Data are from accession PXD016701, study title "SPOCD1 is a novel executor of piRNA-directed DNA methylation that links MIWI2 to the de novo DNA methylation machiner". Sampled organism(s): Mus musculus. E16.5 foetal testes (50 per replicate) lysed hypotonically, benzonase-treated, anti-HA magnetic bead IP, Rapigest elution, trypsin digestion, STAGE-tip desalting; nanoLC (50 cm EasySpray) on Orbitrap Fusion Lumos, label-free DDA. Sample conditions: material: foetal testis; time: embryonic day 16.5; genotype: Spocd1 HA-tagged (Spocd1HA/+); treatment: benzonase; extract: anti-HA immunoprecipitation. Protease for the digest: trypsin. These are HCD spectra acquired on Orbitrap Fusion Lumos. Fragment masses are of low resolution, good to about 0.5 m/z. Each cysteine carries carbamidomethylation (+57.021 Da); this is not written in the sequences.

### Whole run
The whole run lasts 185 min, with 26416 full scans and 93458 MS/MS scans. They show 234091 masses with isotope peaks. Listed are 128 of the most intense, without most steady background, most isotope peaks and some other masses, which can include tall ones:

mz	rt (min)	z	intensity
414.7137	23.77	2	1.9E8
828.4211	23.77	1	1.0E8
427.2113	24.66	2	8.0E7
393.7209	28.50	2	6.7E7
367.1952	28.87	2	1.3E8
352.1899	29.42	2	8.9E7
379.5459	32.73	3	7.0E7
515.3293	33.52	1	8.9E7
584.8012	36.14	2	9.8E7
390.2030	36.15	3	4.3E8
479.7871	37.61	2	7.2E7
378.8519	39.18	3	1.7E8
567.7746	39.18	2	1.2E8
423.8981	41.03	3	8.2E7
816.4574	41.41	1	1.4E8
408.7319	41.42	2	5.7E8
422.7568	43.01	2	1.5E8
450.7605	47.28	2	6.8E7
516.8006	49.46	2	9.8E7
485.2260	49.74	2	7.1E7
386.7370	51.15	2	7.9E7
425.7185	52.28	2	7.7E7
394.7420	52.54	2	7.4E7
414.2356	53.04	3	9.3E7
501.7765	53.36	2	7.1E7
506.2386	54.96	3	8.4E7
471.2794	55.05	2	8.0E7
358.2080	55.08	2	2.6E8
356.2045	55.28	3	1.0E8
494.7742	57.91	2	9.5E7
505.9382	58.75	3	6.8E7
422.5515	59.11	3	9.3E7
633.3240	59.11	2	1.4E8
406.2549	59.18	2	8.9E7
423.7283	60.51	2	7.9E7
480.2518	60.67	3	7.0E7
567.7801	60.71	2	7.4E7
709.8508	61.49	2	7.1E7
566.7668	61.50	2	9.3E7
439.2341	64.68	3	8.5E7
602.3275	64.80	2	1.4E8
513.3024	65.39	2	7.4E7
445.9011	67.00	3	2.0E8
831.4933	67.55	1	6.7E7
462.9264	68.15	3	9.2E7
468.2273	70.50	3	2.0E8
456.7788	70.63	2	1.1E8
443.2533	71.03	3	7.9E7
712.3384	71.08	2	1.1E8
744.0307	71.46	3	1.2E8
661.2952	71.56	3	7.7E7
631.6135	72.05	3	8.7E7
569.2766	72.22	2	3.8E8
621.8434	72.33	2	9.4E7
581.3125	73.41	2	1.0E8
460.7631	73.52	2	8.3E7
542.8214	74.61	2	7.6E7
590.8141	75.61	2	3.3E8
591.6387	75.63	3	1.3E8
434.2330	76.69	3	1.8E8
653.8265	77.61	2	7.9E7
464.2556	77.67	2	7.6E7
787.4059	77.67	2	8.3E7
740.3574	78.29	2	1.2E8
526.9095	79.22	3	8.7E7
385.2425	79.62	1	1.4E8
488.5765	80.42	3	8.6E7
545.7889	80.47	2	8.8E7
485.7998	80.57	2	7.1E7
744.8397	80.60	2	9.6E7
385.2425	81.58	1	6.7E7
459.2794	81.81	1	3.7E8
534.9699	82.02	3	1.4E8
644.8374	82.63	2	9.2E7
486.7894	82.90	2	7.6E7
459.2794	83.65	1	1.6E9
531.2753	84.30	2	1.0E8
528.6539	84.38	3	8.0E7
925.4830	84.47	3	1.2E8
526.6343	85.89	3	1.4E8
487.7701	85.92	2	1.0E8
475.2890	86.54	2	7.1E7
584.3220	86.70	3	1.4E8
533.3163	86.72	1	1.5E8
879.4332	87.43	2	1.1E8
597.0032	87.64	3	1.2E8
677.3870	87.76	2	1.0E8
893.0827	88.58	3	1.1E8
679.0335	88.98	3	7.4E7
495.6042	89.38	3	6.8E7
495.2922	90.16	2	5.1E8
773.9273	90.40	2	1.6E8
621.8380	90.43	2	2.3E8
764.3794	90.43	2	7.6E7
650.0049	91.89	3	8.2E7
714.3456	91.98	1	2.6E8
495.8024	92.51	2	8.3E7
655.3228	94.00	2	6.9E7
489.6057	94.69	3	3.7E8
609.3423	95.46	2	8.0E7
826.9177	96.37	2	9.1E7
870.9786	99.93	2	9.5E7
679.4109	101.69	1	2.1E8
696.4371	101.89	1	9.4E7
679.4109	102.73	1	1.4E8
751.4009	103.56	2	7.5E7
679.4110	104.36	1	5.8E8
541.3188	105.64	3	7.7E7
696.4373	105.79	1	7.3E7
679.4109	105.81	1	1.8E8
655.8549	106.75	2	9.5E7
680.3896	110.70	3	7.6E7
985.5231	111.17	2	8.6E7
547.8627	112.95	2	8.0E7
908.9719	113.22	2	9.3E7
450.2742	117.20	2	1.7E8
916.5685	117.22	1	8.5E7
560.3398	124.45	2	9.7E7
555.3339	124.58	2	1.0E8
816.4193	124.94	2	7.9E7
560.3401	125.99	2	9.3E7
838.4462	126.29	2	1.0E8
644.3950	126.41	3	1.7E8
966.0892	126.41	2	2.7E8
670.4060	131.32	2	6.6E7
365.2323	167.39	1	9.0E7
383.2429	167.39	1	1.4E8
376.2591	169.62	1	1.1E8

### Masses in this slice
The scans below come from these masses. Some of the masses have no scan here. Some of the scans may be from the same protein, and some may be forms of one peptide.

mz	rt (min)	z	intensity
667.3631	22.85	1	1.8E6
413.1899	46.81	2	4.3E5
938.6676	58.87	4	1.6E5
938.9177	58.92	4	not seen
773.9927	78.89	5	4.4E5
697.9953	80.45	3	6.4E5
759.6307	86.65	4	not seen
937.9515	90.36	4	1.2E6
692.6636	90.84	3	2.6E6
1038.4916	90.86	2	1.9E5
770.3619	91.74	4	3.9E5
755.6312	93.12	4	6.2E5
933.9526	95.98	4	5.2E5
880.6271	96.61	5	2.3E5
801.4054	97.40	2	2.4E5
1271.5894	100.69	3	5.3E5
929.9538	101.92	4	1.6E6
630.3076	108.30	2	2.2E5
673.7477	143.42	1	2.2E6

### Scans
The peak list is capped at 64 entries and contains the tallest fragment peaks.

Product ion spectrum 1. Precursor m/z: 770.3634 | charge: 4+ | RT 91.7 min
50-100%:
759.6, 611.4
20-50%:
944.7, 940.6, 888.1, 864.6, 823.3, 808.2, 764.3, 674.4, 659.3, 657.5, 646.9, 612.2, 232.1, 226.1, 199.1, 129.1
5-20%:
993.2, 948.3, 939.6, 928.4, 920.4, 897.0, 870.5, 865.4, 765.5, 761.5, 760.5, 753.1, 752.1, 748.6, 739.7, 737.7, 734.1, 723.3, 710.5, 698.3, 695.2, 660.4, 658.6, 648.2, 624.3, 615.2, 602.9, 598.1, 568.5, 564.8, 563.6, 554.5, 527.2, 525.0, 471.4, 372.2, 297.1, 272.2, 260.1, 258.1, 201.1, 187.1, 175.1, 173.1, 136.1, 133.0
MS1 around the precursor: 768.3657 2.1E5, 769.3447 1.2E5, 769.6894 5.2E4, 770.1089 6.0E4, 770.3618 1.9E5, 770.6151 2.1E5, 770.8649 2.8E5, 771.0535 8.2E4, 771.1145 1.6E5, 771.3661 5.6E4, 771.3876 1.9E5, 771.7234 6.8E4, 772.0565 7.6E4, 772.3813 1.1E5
Explained peaks:
ion	m/z
y1 +R	175.1
y5	659.3
y7 +NF	920.4
y14 2+	759.6
y18 2+	944.7
y19 2+ +P	993.2
b6	471.4
y17 3+ or y10 2+	611.4
imm Y	136.1
Matches:
1) GGVGEAVEEEHPGALEPGAAPFGNFPHYSR | strong

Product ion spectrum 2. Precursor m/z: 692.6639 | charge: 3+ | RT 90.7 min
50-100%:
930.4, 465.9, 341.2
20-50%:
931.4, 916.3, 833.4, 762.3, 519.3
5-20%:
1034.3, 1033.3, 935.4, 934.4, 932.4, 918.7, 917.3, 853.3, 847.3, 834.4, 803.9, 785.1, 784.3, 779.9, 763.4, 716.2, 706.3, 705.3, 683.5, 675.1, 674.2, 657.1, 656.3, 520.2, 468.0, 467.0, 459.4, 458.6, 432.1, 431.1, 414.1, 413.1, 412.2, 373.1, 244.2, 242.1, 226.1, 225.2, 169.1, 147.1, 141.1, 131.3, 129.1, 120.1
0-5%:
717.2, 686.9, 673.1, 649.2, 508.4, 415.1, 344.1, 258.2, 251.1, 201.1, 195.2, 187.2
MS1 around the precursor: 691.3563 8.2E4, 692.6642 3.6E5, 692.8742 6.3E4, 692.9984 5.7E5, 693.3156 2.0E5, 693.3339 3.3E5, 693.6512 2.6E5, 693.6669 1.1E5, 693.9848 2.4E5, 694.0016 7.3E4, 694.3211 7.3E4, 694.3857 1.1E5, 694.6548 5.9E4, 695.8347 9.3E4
Explained peaks:
ion	m/z
y1 +K	147.1
y4 +PFQ	519.3
y6 +GE	705.3
y7 +G	762.3
y8 +A	833.4
y9 +P	930.4
y9 2+	465.9
y15 2+	803.9
b2 +KD	244.2
b3 +E	373.1
b3 2+	187.2
b6 +PMD	716.2
b7 +M	847.3
b8 +S	934.4
b9 +V	1033.3
y1-H2O	129.1
y2-NH3	258.2
b2-H2O	226.1
b8-H2O	916.3
imm F	120.1
y4 iso1	520.2
b6 iso1	717.2
y7 iso1	763.4
y8 iso1	834.4
y9 iso1	931.4
b8 iso1	935.4
b9 iso1	1034.3
Matches:
1) KDEPMDMSVIPAGGEPFQK | very strong

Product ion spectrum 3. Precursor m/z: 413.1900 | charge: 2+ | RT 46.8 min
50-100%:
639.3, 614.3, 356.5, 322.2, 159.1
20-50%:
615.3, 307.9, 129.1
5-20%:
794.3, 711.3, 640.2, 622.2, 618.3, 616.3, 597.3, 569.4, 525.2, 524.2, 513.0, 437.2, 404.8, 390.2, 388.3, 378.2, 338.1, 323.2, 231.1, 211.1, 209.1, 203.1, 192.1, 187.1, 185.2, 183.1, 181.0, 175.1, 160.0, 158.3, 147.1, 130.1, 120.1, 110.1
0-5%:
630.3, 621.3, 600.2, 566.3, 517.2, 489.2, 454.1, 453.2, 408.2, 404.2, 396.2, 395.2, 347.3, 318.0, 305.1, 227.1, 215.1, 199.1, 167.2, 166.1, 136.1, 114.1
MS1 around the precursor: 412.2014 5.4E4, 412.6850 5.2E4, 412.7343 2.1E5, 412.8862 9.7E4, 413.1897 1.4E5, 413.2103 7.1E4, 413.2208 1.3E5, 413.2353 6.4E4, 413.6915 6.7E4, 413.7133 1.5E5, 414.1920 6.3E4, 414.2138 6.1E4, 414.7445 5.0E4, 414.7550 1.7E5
Explained peaks:
ion	m/z
y1 +R	175.1
y2 +F	322.2
y3 +D	437.2
y4 +S	524.2
y5 +D	639.3
b2 +SV	187.1
y5-H2O	621.3
a2	159.1
imm F	120.1
y4 iso1	525.2
y5 iso1	640.2
Matches:
1) SVDSDFR | strong

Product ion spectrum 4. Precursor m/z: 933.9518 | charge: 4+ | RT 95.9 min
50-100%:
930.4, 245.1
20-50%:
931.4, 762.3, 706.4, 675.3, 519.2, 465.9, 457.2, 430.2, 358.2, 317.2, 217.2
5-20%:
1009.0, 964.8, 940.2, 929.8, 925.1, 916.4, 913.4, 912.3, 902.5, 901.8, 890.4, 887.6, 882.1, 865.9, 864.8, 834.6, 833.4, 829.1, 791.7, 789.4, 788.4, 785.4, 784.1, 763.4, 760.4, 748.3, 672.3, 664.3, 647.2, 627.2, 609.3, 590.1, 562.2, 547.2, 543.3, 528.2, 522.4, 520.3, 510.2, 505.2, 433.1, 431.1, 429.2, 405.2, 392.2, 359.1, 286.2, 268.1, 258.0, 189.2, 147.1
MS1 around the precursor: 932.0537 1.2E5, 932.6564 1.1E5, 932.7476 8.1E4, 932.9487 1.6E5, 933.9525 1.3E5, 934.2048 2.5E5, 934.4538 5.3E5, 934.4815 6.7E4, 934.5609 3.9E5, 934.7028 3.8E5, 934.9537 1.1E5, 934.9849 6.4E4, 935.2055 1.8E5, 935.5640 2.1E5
Explained peaks:
ion	m/z
y1 +K	147.1
y4 +PFQ	519.2
y7 +GGE	762.3
y8 +A	833.4
y9 +P	930.4
y9 2+	465.9
y10 2+ +I	522.4
y17 2+	925.1
y22 3+	788.4
b2 +ST	189.2
b3 +P	286.2
b4 +F	433.1
b4 2+	217.2
b9	916.4
b3-H2O	268.1
b5-H2O	528.2
y4 iso1	520.3
y7 iso1	763.4
y8 iso1	834.6
y9 iso1	931.4
Matches:
1) STPFIVPSSPTEQGGRKDEPM(+15.99)DMSVIPAGGEPFQK | weak
2) STPFIVPSSPTEQGGRKDEPMDM(+15.99)SVIPAGGEPFQK | weak
Same sequence; the site is what is uncertain.

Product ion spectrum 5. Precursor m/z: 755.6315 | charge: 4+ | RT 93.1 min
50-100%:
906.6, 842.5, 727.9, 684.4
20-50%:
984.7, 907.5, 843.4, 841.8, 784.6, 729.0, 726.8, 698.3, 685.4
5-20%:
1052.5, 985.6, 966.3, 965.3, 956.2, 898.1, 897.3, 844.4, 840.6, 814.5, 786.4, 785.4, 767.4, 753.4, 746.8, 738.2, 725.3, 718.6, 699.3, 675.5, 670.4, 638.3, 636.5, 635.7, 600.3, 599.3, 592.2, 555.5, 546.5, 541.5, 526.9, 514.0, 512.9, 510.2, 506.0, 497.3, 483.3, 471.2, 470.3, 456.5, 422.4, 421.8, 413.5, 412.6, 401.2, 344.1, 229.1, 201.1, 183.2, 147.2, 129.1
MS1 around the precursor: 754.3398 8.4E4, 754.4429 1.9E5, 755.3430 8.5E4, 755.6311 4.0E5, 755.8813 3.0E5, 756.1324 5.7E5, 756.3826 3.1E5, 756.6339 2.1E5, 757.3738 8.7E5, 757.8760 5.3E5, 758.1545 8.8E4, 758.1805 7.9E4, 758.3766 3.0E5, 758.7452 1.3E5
Explained peaks:
ion	m/z
y4	510.2
y5 +K	638.3
y6 +D	753.4
y8 +PD	965.3
y10 2+ +MS	592.2
y11 2+ +S	635.7
y12 2+ +P	684.4
y13 2+ +S	727.9
y14 2+ +I	784.6
y15 2+ +D	841.8
y16 2+ +E	906.6
y17 2+ +V	956.2
b5	599.3
b6 +V	698.3
b8 +SG	842.5
b8 2+	421.8
b9 2+ +P	470.3
b11 2+ +LG	555.5
b7-H2O	767.4
a6	670.4
a8	814.5
b14 2+ or y20 3+	726.8
b19 2+ or y18 2+	984.7
b5 iso1	600.3
b6 iso1	699.3
b8 iso1	843.4
y8 iso1	966.3
Matches:
1) LRETVVSGPLGVEDISPSMSPDDKSFTR | very strong

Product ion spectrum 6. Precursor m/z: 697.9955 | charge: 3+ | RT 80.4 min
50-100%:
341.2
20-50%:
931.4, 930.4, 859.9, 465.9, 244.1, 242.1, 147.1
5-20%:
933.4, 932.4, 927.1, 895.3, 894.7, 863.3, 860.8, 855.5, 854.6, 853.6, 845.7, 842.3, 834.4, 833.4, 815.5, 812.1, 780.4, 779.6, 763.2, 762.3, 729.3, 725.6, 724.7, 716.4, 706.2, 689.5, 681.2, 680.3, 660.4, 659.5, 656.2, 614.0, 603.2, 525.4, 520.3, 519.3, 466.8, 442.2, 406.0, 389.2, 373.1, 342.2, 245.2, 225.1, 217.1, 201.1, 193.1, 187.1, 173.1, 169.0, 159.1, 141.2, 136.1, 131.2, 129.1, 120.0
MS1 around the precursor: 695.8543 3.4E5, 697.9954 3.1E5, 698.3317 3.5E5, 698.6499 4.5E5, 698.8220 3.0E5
Against scan 2, this peptide measures about 15.99 Da heavier. Recurring here: scan 2's b3 2+, b6, y1, y4, y7, y8, y9 and y9 2+. Shifted by that mass, divided by the ion's charge: scan 2's b7 to 863.3, y15 2+ to 812.1.
Explained peaks:
ion	m/z
y1 +K	147.1
y4 +PFQ	519.3
y7 +GGE	762.3
y8 +A	833.4
y9 +P	930.4
y9 2+	465.9
y15 2+	812.1
b2 +KD	244.1
b3 +E	373.1
b3 2+	187.1
b6 +PMD	716.4
b7 +M(+15.99)	863.3
b9 2+ +SV	525.4
y1-H2O	129.1
a4	442.2
imm F	120.0
y7 iso1	763.2
y8 iso1	834.4
y9 iso1	931.4
Matches:
1) KDEPMDM(+15.99)SVIPAGGEPFQK | moderate
2) KDEPM(+15.99)DMSVIPAGGEPFQK | very weak
Same sequence; the site is what is uncertain.

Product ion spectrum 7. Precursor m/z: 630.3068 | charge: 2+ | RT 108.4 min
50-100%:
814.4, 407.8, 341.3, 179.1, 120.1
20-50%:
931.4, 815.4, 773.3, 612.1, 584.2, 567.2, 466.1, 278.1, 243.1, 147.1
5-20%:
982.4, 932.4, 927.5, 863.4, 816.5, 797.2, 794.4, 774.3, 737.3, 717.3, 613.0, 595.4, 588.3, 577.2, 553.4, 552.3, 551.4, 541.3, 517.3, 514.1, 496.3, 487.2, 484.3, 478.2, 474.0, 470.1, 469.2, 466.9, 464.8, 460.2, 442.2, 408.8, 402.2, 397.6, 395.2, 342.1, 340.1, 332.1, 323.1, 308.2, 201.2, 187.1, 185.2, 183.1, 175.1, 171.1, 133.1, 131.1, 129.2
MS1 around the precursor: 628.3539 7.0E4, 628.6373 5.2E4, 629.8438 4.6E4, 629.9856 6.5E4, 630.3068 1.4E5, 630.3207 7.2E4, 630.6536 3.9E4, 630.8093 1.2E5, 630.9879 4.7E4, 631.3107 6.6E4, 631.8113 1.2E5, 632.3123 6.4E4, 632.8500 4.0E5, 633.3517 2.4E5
Explained peaks:
ion	m/z
y1 +C	179.1
y2 +V	278.1
y4 +ST	466.1
y7 +PPL	773.3
b2 +QN	243.1
b3 +P	340.1
b4 +F	487.2
b5 +P	584.2
b7 +PL	794.4
b9 +ST	982.4
b3-NH3	323.1
b4-H2O	469.2
b4-NH3	470.1
b8-H2O	863.4
imm F	120.1
y7 iso1	774.3
Matches:
1) QNPFPPLSTVC | very strong

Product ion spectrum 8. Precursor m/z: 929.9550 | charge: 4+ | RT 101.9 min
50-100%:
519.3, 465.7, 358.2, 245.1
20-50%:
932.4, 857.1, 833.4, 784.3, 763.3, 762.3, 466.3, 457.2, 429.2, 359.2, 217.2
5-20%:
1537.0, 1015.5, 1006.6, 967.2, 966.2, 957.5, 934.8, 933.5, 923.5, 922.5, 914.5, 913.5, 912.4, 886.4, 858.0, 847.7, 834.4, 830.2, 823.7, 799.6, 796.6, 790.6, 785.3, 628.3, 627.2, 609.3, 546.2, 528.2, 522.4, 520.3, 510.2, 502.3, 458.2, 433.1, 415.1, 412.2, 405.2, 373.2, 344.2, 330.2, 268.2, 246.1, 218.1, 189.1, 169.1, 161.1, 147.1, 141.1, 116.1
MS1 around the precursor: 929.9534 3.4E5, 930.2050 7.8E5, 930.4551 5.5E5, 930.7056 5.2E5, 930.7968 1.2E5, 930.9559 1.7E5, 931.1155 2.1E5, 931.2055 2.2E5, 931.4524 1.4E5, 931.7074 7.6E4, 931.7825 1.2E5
Relative to scan 2, this peptide measures about 1640.82 Da heavier. The peaks in common include that scan's y1, y4, y7, y8 and y9 2+.
Explained peaks:
ion	m/z
y1 +K	147.1
y4 +PFQ	519.3
y7 +GGE	762.3
y8 +A	833.4
y9 2+ +P	465.7
y10 2+ +I	522.4
y29 2+	1537.0
b2 +ST	189.1
b4 +PF	433.1
b4 2+	217.2
b5 +I	546.2
b23 3+	830.2
y4-NH3	502.3
y9-H2O	912.4
b3-H2O	268.2
b5-H2O	528.2
b6-H2O	627.2
a2	161.1
y4 iso1	520.3
y7 iso1	763.3
y8 iso1	834.4
Matches:
1) STPFIVPSSPTEQGGRKDEPMDMSVIPAGGEPFQK | strong

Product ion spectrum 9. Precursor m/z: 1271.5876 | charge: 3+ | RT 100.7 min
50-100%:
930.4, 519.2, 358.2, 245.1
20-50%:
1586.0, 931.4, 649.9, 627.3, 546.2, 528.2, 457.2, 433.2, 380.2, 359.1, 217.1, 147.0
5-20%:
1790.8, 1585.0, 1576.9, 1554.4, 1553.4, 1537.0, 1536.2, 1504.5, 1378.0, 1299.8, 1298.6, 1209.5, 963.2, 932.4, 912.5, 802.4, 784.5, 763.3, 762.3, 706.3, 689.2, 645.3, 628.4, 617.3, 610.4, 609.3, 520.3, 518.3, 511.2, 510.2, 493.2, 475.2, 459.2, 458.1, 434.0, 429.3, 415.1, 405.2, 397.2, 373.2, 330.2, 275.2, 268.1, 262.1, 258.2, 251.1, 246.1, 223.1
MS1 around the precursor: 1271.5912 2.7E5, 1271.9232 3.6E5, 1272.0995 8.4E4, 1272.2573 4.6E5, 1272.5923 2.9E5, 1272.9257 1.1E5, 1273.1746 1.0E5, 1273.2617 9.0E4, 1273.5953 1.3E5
Explained peaks:
ion	m/z
y1 +K	147.0
y2 +Q	275.2
y4 +PF	519.2
y7 +GGE	762.3
y9 +PA	930.4
y28 2+	1536.2
b4	433.2
b4 2+	217.1
b5 +I	546.2
b6 +V	645.3
y9-H2O	912.5
b3-H2O	268.1
b4-H2O	415.1
b5-H2O	528.2
b6-H2O	627.3
a6	617.3
y3-NH3 or a4	405.2
y29 2+ or y30-H3PO4 2+	1585.0
b4 iso1	434.0
y4 iso1	520.3
b6-H2O iso1	628.4
y7 iso1	763.3
y9 iso1	931.4
Matches:
1) STPFIVPSSPTEQGGRKDEPMDM(+15.99)S(+79.97)VIPAGGEPFQK | very weak
2) STPFIVPSS(+79.97)PTEQGGRKDEPMDM(+15.99)SVIPAGGEPFQK | very weak
3) STPFIVPSS(+79.97)PTEQGGRKDEPM(+15.99)DMSVIPAGGEPFQK | very weak
4) STPFIVPS(+79.97)SPTEQGGRKDEPMDM(+15.99)SVIPAGGEPFQK | very weak
Same sequence; the site is what is uncertain.

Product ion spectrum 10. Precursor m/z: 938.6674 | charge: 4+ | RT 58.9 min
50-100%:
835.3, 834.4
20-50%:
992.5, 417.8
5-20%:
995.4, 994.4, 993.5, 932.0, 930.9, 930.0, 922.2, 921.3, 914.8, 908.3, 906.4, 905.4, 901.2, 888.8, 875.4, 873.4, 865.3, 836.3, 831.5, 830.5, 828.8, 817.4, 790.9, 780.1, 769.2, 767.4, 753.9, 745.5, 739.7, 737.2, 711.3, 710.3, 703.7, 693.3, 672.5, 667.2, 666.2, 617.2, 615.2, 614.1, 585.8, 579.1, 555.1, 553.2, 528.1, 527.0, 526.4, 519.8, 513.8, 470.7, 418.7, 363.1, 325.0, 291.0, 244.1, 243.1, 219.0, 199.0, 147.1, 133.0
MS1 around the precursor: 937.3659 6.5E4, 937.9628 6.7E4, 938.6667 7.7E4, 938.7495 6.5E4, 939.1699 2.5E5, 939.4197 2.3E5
Explained peaks:
ion	m/z
y3 +TSR	363.1
y5 +SE	579.1
y6 +S	666.2
y8 +PA	834.4
y8 2+	417.8
y9 +A	905.4
y10 +S	992.5
b2 +NE	244.1
b10 2+	528.1
b12 2+ +CQ	672.5
b13 2+ +Y	753.9
y8-NH3	817.4
b7-H2O	693.3
y6 iso1	667.2
y8 iso1	835.3
y9 iso1	906.4
y10 iso1	993.5
Matches:
1) NEASATHCIACQYPNKQNQPTSCVSAPASSETSR | strong

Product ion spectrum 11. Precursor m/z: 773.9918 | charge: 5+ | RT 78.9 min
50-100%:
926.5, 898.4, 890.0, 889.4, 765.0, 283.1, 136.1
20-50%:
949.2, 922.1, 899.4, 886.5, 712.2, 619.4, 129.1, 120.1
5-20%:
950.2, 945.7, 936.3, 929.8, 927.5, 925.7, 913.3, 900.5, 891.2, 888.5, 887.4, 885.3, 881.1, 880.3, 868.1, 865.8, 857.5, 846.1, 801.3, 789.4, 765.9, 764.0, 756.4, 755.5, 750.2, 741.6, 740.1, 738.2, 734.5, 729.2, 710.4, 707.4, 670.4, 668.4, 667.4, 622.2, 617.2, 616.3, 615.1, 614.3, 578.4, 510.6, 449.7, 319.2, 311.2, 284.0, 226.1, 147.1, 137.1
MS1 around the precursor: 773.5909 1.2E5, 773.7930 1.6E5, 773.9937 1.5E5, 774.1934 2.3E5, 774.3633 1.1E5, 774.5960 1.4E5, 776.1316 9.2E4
Explained peaks:
ion	m/z
y1 +K	147.1
y3 +AT	319.2
y6 +PTV	616.3
y9 +PAN	898.4
y9 2+	449.7
y11 2+ +KE	578.4
y13 2+ +AL	670.4
y17 2+	913.3
b2 +YF	311.2
a2	283.1
imm F	120.1
imm Y	136.1
y9 iso1	899.4
Matches:
1) YFSNRPGPTPGCQLPRPNCPVEALKEPANPTVATK via the M+2 peak | strong
2) YFSNRPGPTPGCQLPRPN(+0.98)CPVEALKEPANPTVATK via the M+1 peak | very weak
Either deamidation, or the instrument picked a heavier isotope.

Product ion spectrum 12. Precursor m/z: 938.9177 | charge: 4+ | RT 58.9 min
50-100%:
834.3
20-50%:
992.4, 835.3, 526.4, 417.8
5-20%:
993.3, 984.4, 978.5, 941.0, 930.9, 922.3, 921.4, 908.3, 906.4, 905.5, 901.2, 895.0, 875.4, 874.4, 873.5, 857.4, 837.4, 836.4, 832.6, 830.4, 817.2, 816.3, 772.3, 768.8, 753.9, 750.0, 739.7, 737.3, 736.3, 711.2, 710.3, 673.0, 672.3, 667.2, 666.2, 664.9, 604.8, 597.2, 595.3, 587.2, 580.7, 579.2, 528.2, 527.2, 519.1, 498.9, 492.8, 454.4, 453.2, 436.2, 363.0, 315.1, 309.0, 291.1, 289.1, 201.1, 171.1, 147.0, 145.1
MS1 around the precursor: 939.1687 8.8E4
Explained peaks:
ion	m/z
y5	579.2
y6 +S	666.2
y7 +A	737.3
y8 +P	834.3
y8 2+	417.8
y9 +A	905.5
y9 2+	453.2
y10 +S	992.4
y15 2+	768.8
b3 +NEA	315.1
b9	984.4
b13 2+	753.9
y8-H2O	816.3
y8 iso1	835.3
y10 iso1	993.3
Matches:
1) NEASATHCIACQYPNKQNQPTSCVSAPASSETSR via the M+1 peak | strong

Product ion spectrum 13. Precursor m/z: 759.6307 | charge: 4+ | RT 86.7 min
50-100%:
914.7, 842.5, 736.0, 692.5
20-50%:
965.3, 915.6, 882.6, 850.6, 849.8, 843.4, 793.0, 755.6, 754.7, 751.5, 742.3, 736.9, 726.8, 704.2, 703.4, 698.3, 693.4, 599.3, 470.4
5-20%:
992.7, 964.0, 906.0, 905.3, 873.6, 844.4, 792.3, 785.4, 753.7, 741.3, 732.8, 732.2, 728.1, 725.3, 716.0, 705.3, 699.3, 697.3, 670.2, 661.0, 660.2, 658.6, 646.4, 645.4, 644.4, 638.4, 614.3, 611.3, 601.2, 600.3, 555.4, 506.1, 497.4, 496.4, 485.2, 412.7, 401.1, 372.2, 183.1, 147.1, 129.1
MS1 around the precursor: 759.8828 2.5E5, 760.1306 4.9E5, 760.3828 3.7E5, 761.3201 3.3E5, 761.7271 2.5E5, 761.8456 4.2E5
Compared with scan 5, this peptide measures about 16.00 Da heavier. Shared peaks include scan 5's b5, b6, b8, b9 2+, b11 2+, y5 and y8. Shifted by that mass, divided by the ion's charge: scan 5's y12 2+ to 692.5, y13 2+ to 736.0, y14 2+ to 792.3, y15 2+ to 849.8, y16 2+ to 914.7.
Explained peaks:
ion	m/z
y5	638.4
y8 +PDD	965.3
y12 2+	692.5
y13 2+ +S	736.0
y14 2+ +I	792.3
y15 2+ +D	849.8
y16 2+ +E	914.7
y17 2+ +V	964.0
b5	599.3
b6 +V	698.3
b7 +S	785.4
b8 +G	842.5
b9 2+ +P	470.4
b11 2+ +LG	555.4
b14 2+ +VED	726.8
y18 2+ or b19 2+	992.7
b6 iso1	699.3
b8 iso1	843.4
Matches:
1) LRETVVSGPLGVEDISPSM(+15.99)SPDDKSFTR | very strong

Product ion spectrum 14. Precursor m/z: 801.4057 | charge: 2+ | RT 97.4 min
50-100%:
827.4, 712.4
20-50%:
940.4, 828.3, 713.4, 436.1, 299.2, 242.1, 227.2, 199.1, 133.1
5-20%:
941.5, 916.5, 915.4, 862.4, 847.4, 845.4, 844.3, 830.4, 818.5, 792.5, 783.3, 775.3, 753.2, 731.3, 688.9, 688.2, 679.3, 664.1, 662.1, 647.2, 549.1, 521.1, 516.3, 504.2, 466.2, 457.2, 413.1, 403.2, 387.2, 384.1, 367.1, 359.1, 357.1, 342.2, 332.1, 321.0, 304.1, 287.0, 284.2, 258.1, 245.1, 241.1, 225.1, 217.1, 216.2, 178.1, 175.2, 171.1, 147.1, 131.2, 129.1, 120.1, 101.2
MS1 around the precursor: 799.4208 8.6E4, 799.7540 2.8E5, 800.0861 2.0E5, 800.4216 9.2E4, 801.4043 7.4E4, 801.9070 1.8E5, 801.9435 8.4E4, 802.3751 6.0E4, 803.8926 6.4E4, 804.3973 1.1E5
Explained peaks:
ion	m/z
y1 +R	175.2
y2 +E	304.1
y3 +V	403.2
y4 +L	516.3
y6 +PV	712.4
y7 +D	827.4
y8 +I	940.4
b2 +IL	227.2
b3 +C	387.2
b5 +CD	662.1
b6 +I	775.3
a2	199.1
a3	359.1
p-H2O 2+	792.5
y6 iso1	713.4
y7 iso1	828.3
y8 iso1	941.5
Matches:
1) ILCCDIDPVLVER | very strong

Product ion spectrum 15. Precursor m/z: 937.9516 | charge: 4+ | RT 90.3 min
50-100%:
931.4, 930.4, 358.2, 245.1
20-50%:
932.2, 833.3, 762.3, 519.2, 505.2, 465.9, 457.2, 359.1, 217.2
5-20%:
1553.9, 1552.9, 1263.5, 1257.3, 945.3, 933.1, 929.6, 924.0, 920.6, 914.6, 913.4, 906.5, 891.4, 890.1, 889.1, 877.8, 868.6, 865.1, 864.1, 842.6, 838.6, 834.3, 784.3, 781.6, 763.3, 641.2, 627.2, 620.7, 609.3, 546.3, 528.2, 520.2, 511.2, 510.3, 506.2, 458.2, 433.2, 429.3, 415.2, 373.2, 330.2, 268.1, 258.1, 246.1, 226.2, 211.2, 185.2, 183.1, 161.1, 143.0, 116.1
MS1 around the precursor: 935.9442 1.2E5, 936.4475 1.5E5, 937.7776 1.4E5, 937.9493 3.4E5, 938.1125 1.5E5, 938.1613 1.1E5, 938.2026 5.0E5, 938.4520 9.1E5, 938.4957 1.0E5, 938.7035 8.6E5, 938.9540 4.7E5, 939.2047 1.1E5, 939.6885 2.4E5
Compared with scan 8, the neutral mass is about 31.99 Da heavier. The peaks in common include scan 8's b4, b4 2+, b5, y4, y7, y8 and y9 2+. Moved by the same mass, divided by the ion's charge: scan 8's y29 2+ to 1552.9.
Explained peaks:
ion	m/z
y4	519.2
y7 +GGE	762.3
y8 +A	833.3
y9 +P	930.4
y9 2+	465.9
y16 2+	868.6
y26 3+	945.3
y29 2+ +PSS	1552.9
b4	433.2
b4 2+	217.2
b5 +I	546.3
y9-NH3	913.4
y17-H2O 2+	924.0
b3-H2O	268.1
b5-H2O	528.2
b6-H2O	627.2
a2	161.1
y4 iso1	520.2
y7 iso1	763.3
y8 iso1	834.3
y9 iso1	931.4
Matches:
1) STPFIVPSSPTEQGGRKDEPM(+15.99)DM(+15.99)SVIPAGGEPFQK | strong

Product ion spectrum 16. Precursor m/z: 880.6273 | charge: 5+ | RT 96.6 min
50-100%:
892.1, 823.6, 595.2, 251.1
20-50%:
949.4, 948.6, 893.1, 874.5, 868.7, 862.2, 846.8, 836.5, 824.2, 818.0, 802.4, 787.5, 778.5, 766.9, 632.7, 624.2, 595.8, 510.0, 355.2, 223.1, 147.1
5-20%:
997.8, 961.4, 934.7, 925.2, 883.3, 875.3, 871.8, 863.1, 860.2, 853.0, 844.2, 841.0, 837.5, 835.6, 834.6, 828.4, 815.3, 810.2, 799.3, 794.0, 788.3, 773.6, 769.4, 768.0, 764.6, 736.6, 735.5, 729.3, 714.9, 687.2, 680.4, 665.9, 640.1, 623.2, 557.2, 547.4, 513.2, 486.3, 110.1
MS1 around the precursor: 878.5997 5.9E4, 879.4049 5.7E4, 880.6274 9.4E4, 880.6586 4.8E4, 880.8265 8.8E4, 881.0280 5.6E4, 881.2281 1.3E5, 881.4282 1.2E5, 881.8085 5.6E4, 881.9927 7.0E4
Explained peaks:
ion	m/z
y1 +K	147.1
y6	787.5
y7 +S	874.5
y8 +S	961.4
y17 2+	925.2
b2 +HL	251.1
b14 2+	834.6
b15 2+ +D	892.1
b16 2+ +I	948.6
b5-H2O	557.2
a2	223.1
imm H	110.1
y6 iso1	788.3
y7 iso1	875.3
Matches:
1) HLPNLQM(+15.99)HKENPVLDIVSNPEQSAVEQGDSNSSFNEHLK via the M+1 peak | moderate
2) HLPNLQMHKENP(+15.99)VLDIVSNPEQSAVEQGDSNSSFNEHLK via the M+1 peak | very weak
Same sequence; the site is what is uncertain.

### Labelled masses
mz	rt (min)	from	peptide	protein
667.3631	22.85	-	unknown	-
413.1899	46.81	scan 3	SVDSDFR	Ranbp2
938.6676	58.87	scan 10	NEASATHCIACQYPNKQNQPTSCVSAPASSETSR	Ranbp2
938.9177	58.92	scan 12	NEASATHCIACQYPNKQNQPTSCVSAPASSETSR via the M+1 peak	Ranbp2
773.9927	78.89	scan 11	YFSNRPGPTPGCQLPRPNCPVEALKEPANPTVATK via the M+2 peak	Cdk7
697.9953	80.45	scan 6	KDEPMDM(+15.99)SVIPAGGEPFQK (site uncertain)	a variant or close relative of Tp53bp1
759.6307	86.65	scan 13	LRETVVSGPLGVEDISPSM(+15.99)SPDDKSFTR	a variant or close relative of Tp53bp1
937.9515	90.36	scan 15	STPFIVPSSPTEQGGRKDEPM(+15.99)DM(+15.99)SVIPAGGEPFQK	a variant or close relative of Tp53bp1
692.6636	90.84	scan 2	KDEPMDMSVIPAGGEPFQK	a variant or close relative of Tp53bp1
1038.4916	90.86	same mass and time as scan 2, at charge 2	KDEPMDMSVIPAGGEPFQK	a variant or close relative of Tp53bp1
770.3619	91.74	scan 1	GGVGEAVEEEHPGALEPGAAPFGNFPHYSR	Bcdin3d
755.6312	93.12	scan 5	LRETVVSGPLGVEDISPSMSPDDKSFTR	a variant or close relative of Tp53bp1
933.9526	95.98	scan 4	STPFIVPSSPTEQGGRKDEPM(+15.99)DMSVIPAGGEPFQK (site uncertain)	a variant or close relative of Tp53bp1
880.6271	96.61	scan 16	HLPNLQM(+15.99)HKENPVLDIVSNPEQSAVEQGDSNSSFNEHLK via the M+1 peak (site uncertain)	Tp53bp1
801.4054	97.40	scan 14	ILCCDIDPVLVER	Bcdin3d
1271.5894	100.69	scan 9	STPFIVPSSPTEQGGRKDEPMDM(+15.99)S(+79.97)VIPAGGEPFQK (only a guess)	a variant or close relative of Tp53bp1, if the peptide is right
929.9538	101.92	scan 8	STPFIVPSSPTEQGGRKDEPMDMSVIPAGGEPFQK	a variant or close relative of Tp53bp1
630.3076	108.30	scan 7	QNPFPPLSTVC	Pcid2
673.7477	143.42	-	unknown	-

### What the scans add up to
- Scans 1 and 14: 2 peptides of RNA 5'-monophosphate methyltransferase (Bcdin3d, Q91YP1). These scans cover residues 10-39 and 107-119 of its 285 residues.
- Scans 2, 4, 5, 6, 8, 13, 15 and 16: 4 peptides of TP53-binding protein 1 (Tp53bp1, P70399) or of its close relatives. Scan 9 may belong here too.
- Scans 3, 10 and 12: 2 peptides of E3 SUMO-protein ligase RanBP2 (Ranbp2, Q9ERU9). These scans cover residues 1457-1463 and 1571-1604 of its 3053 residues.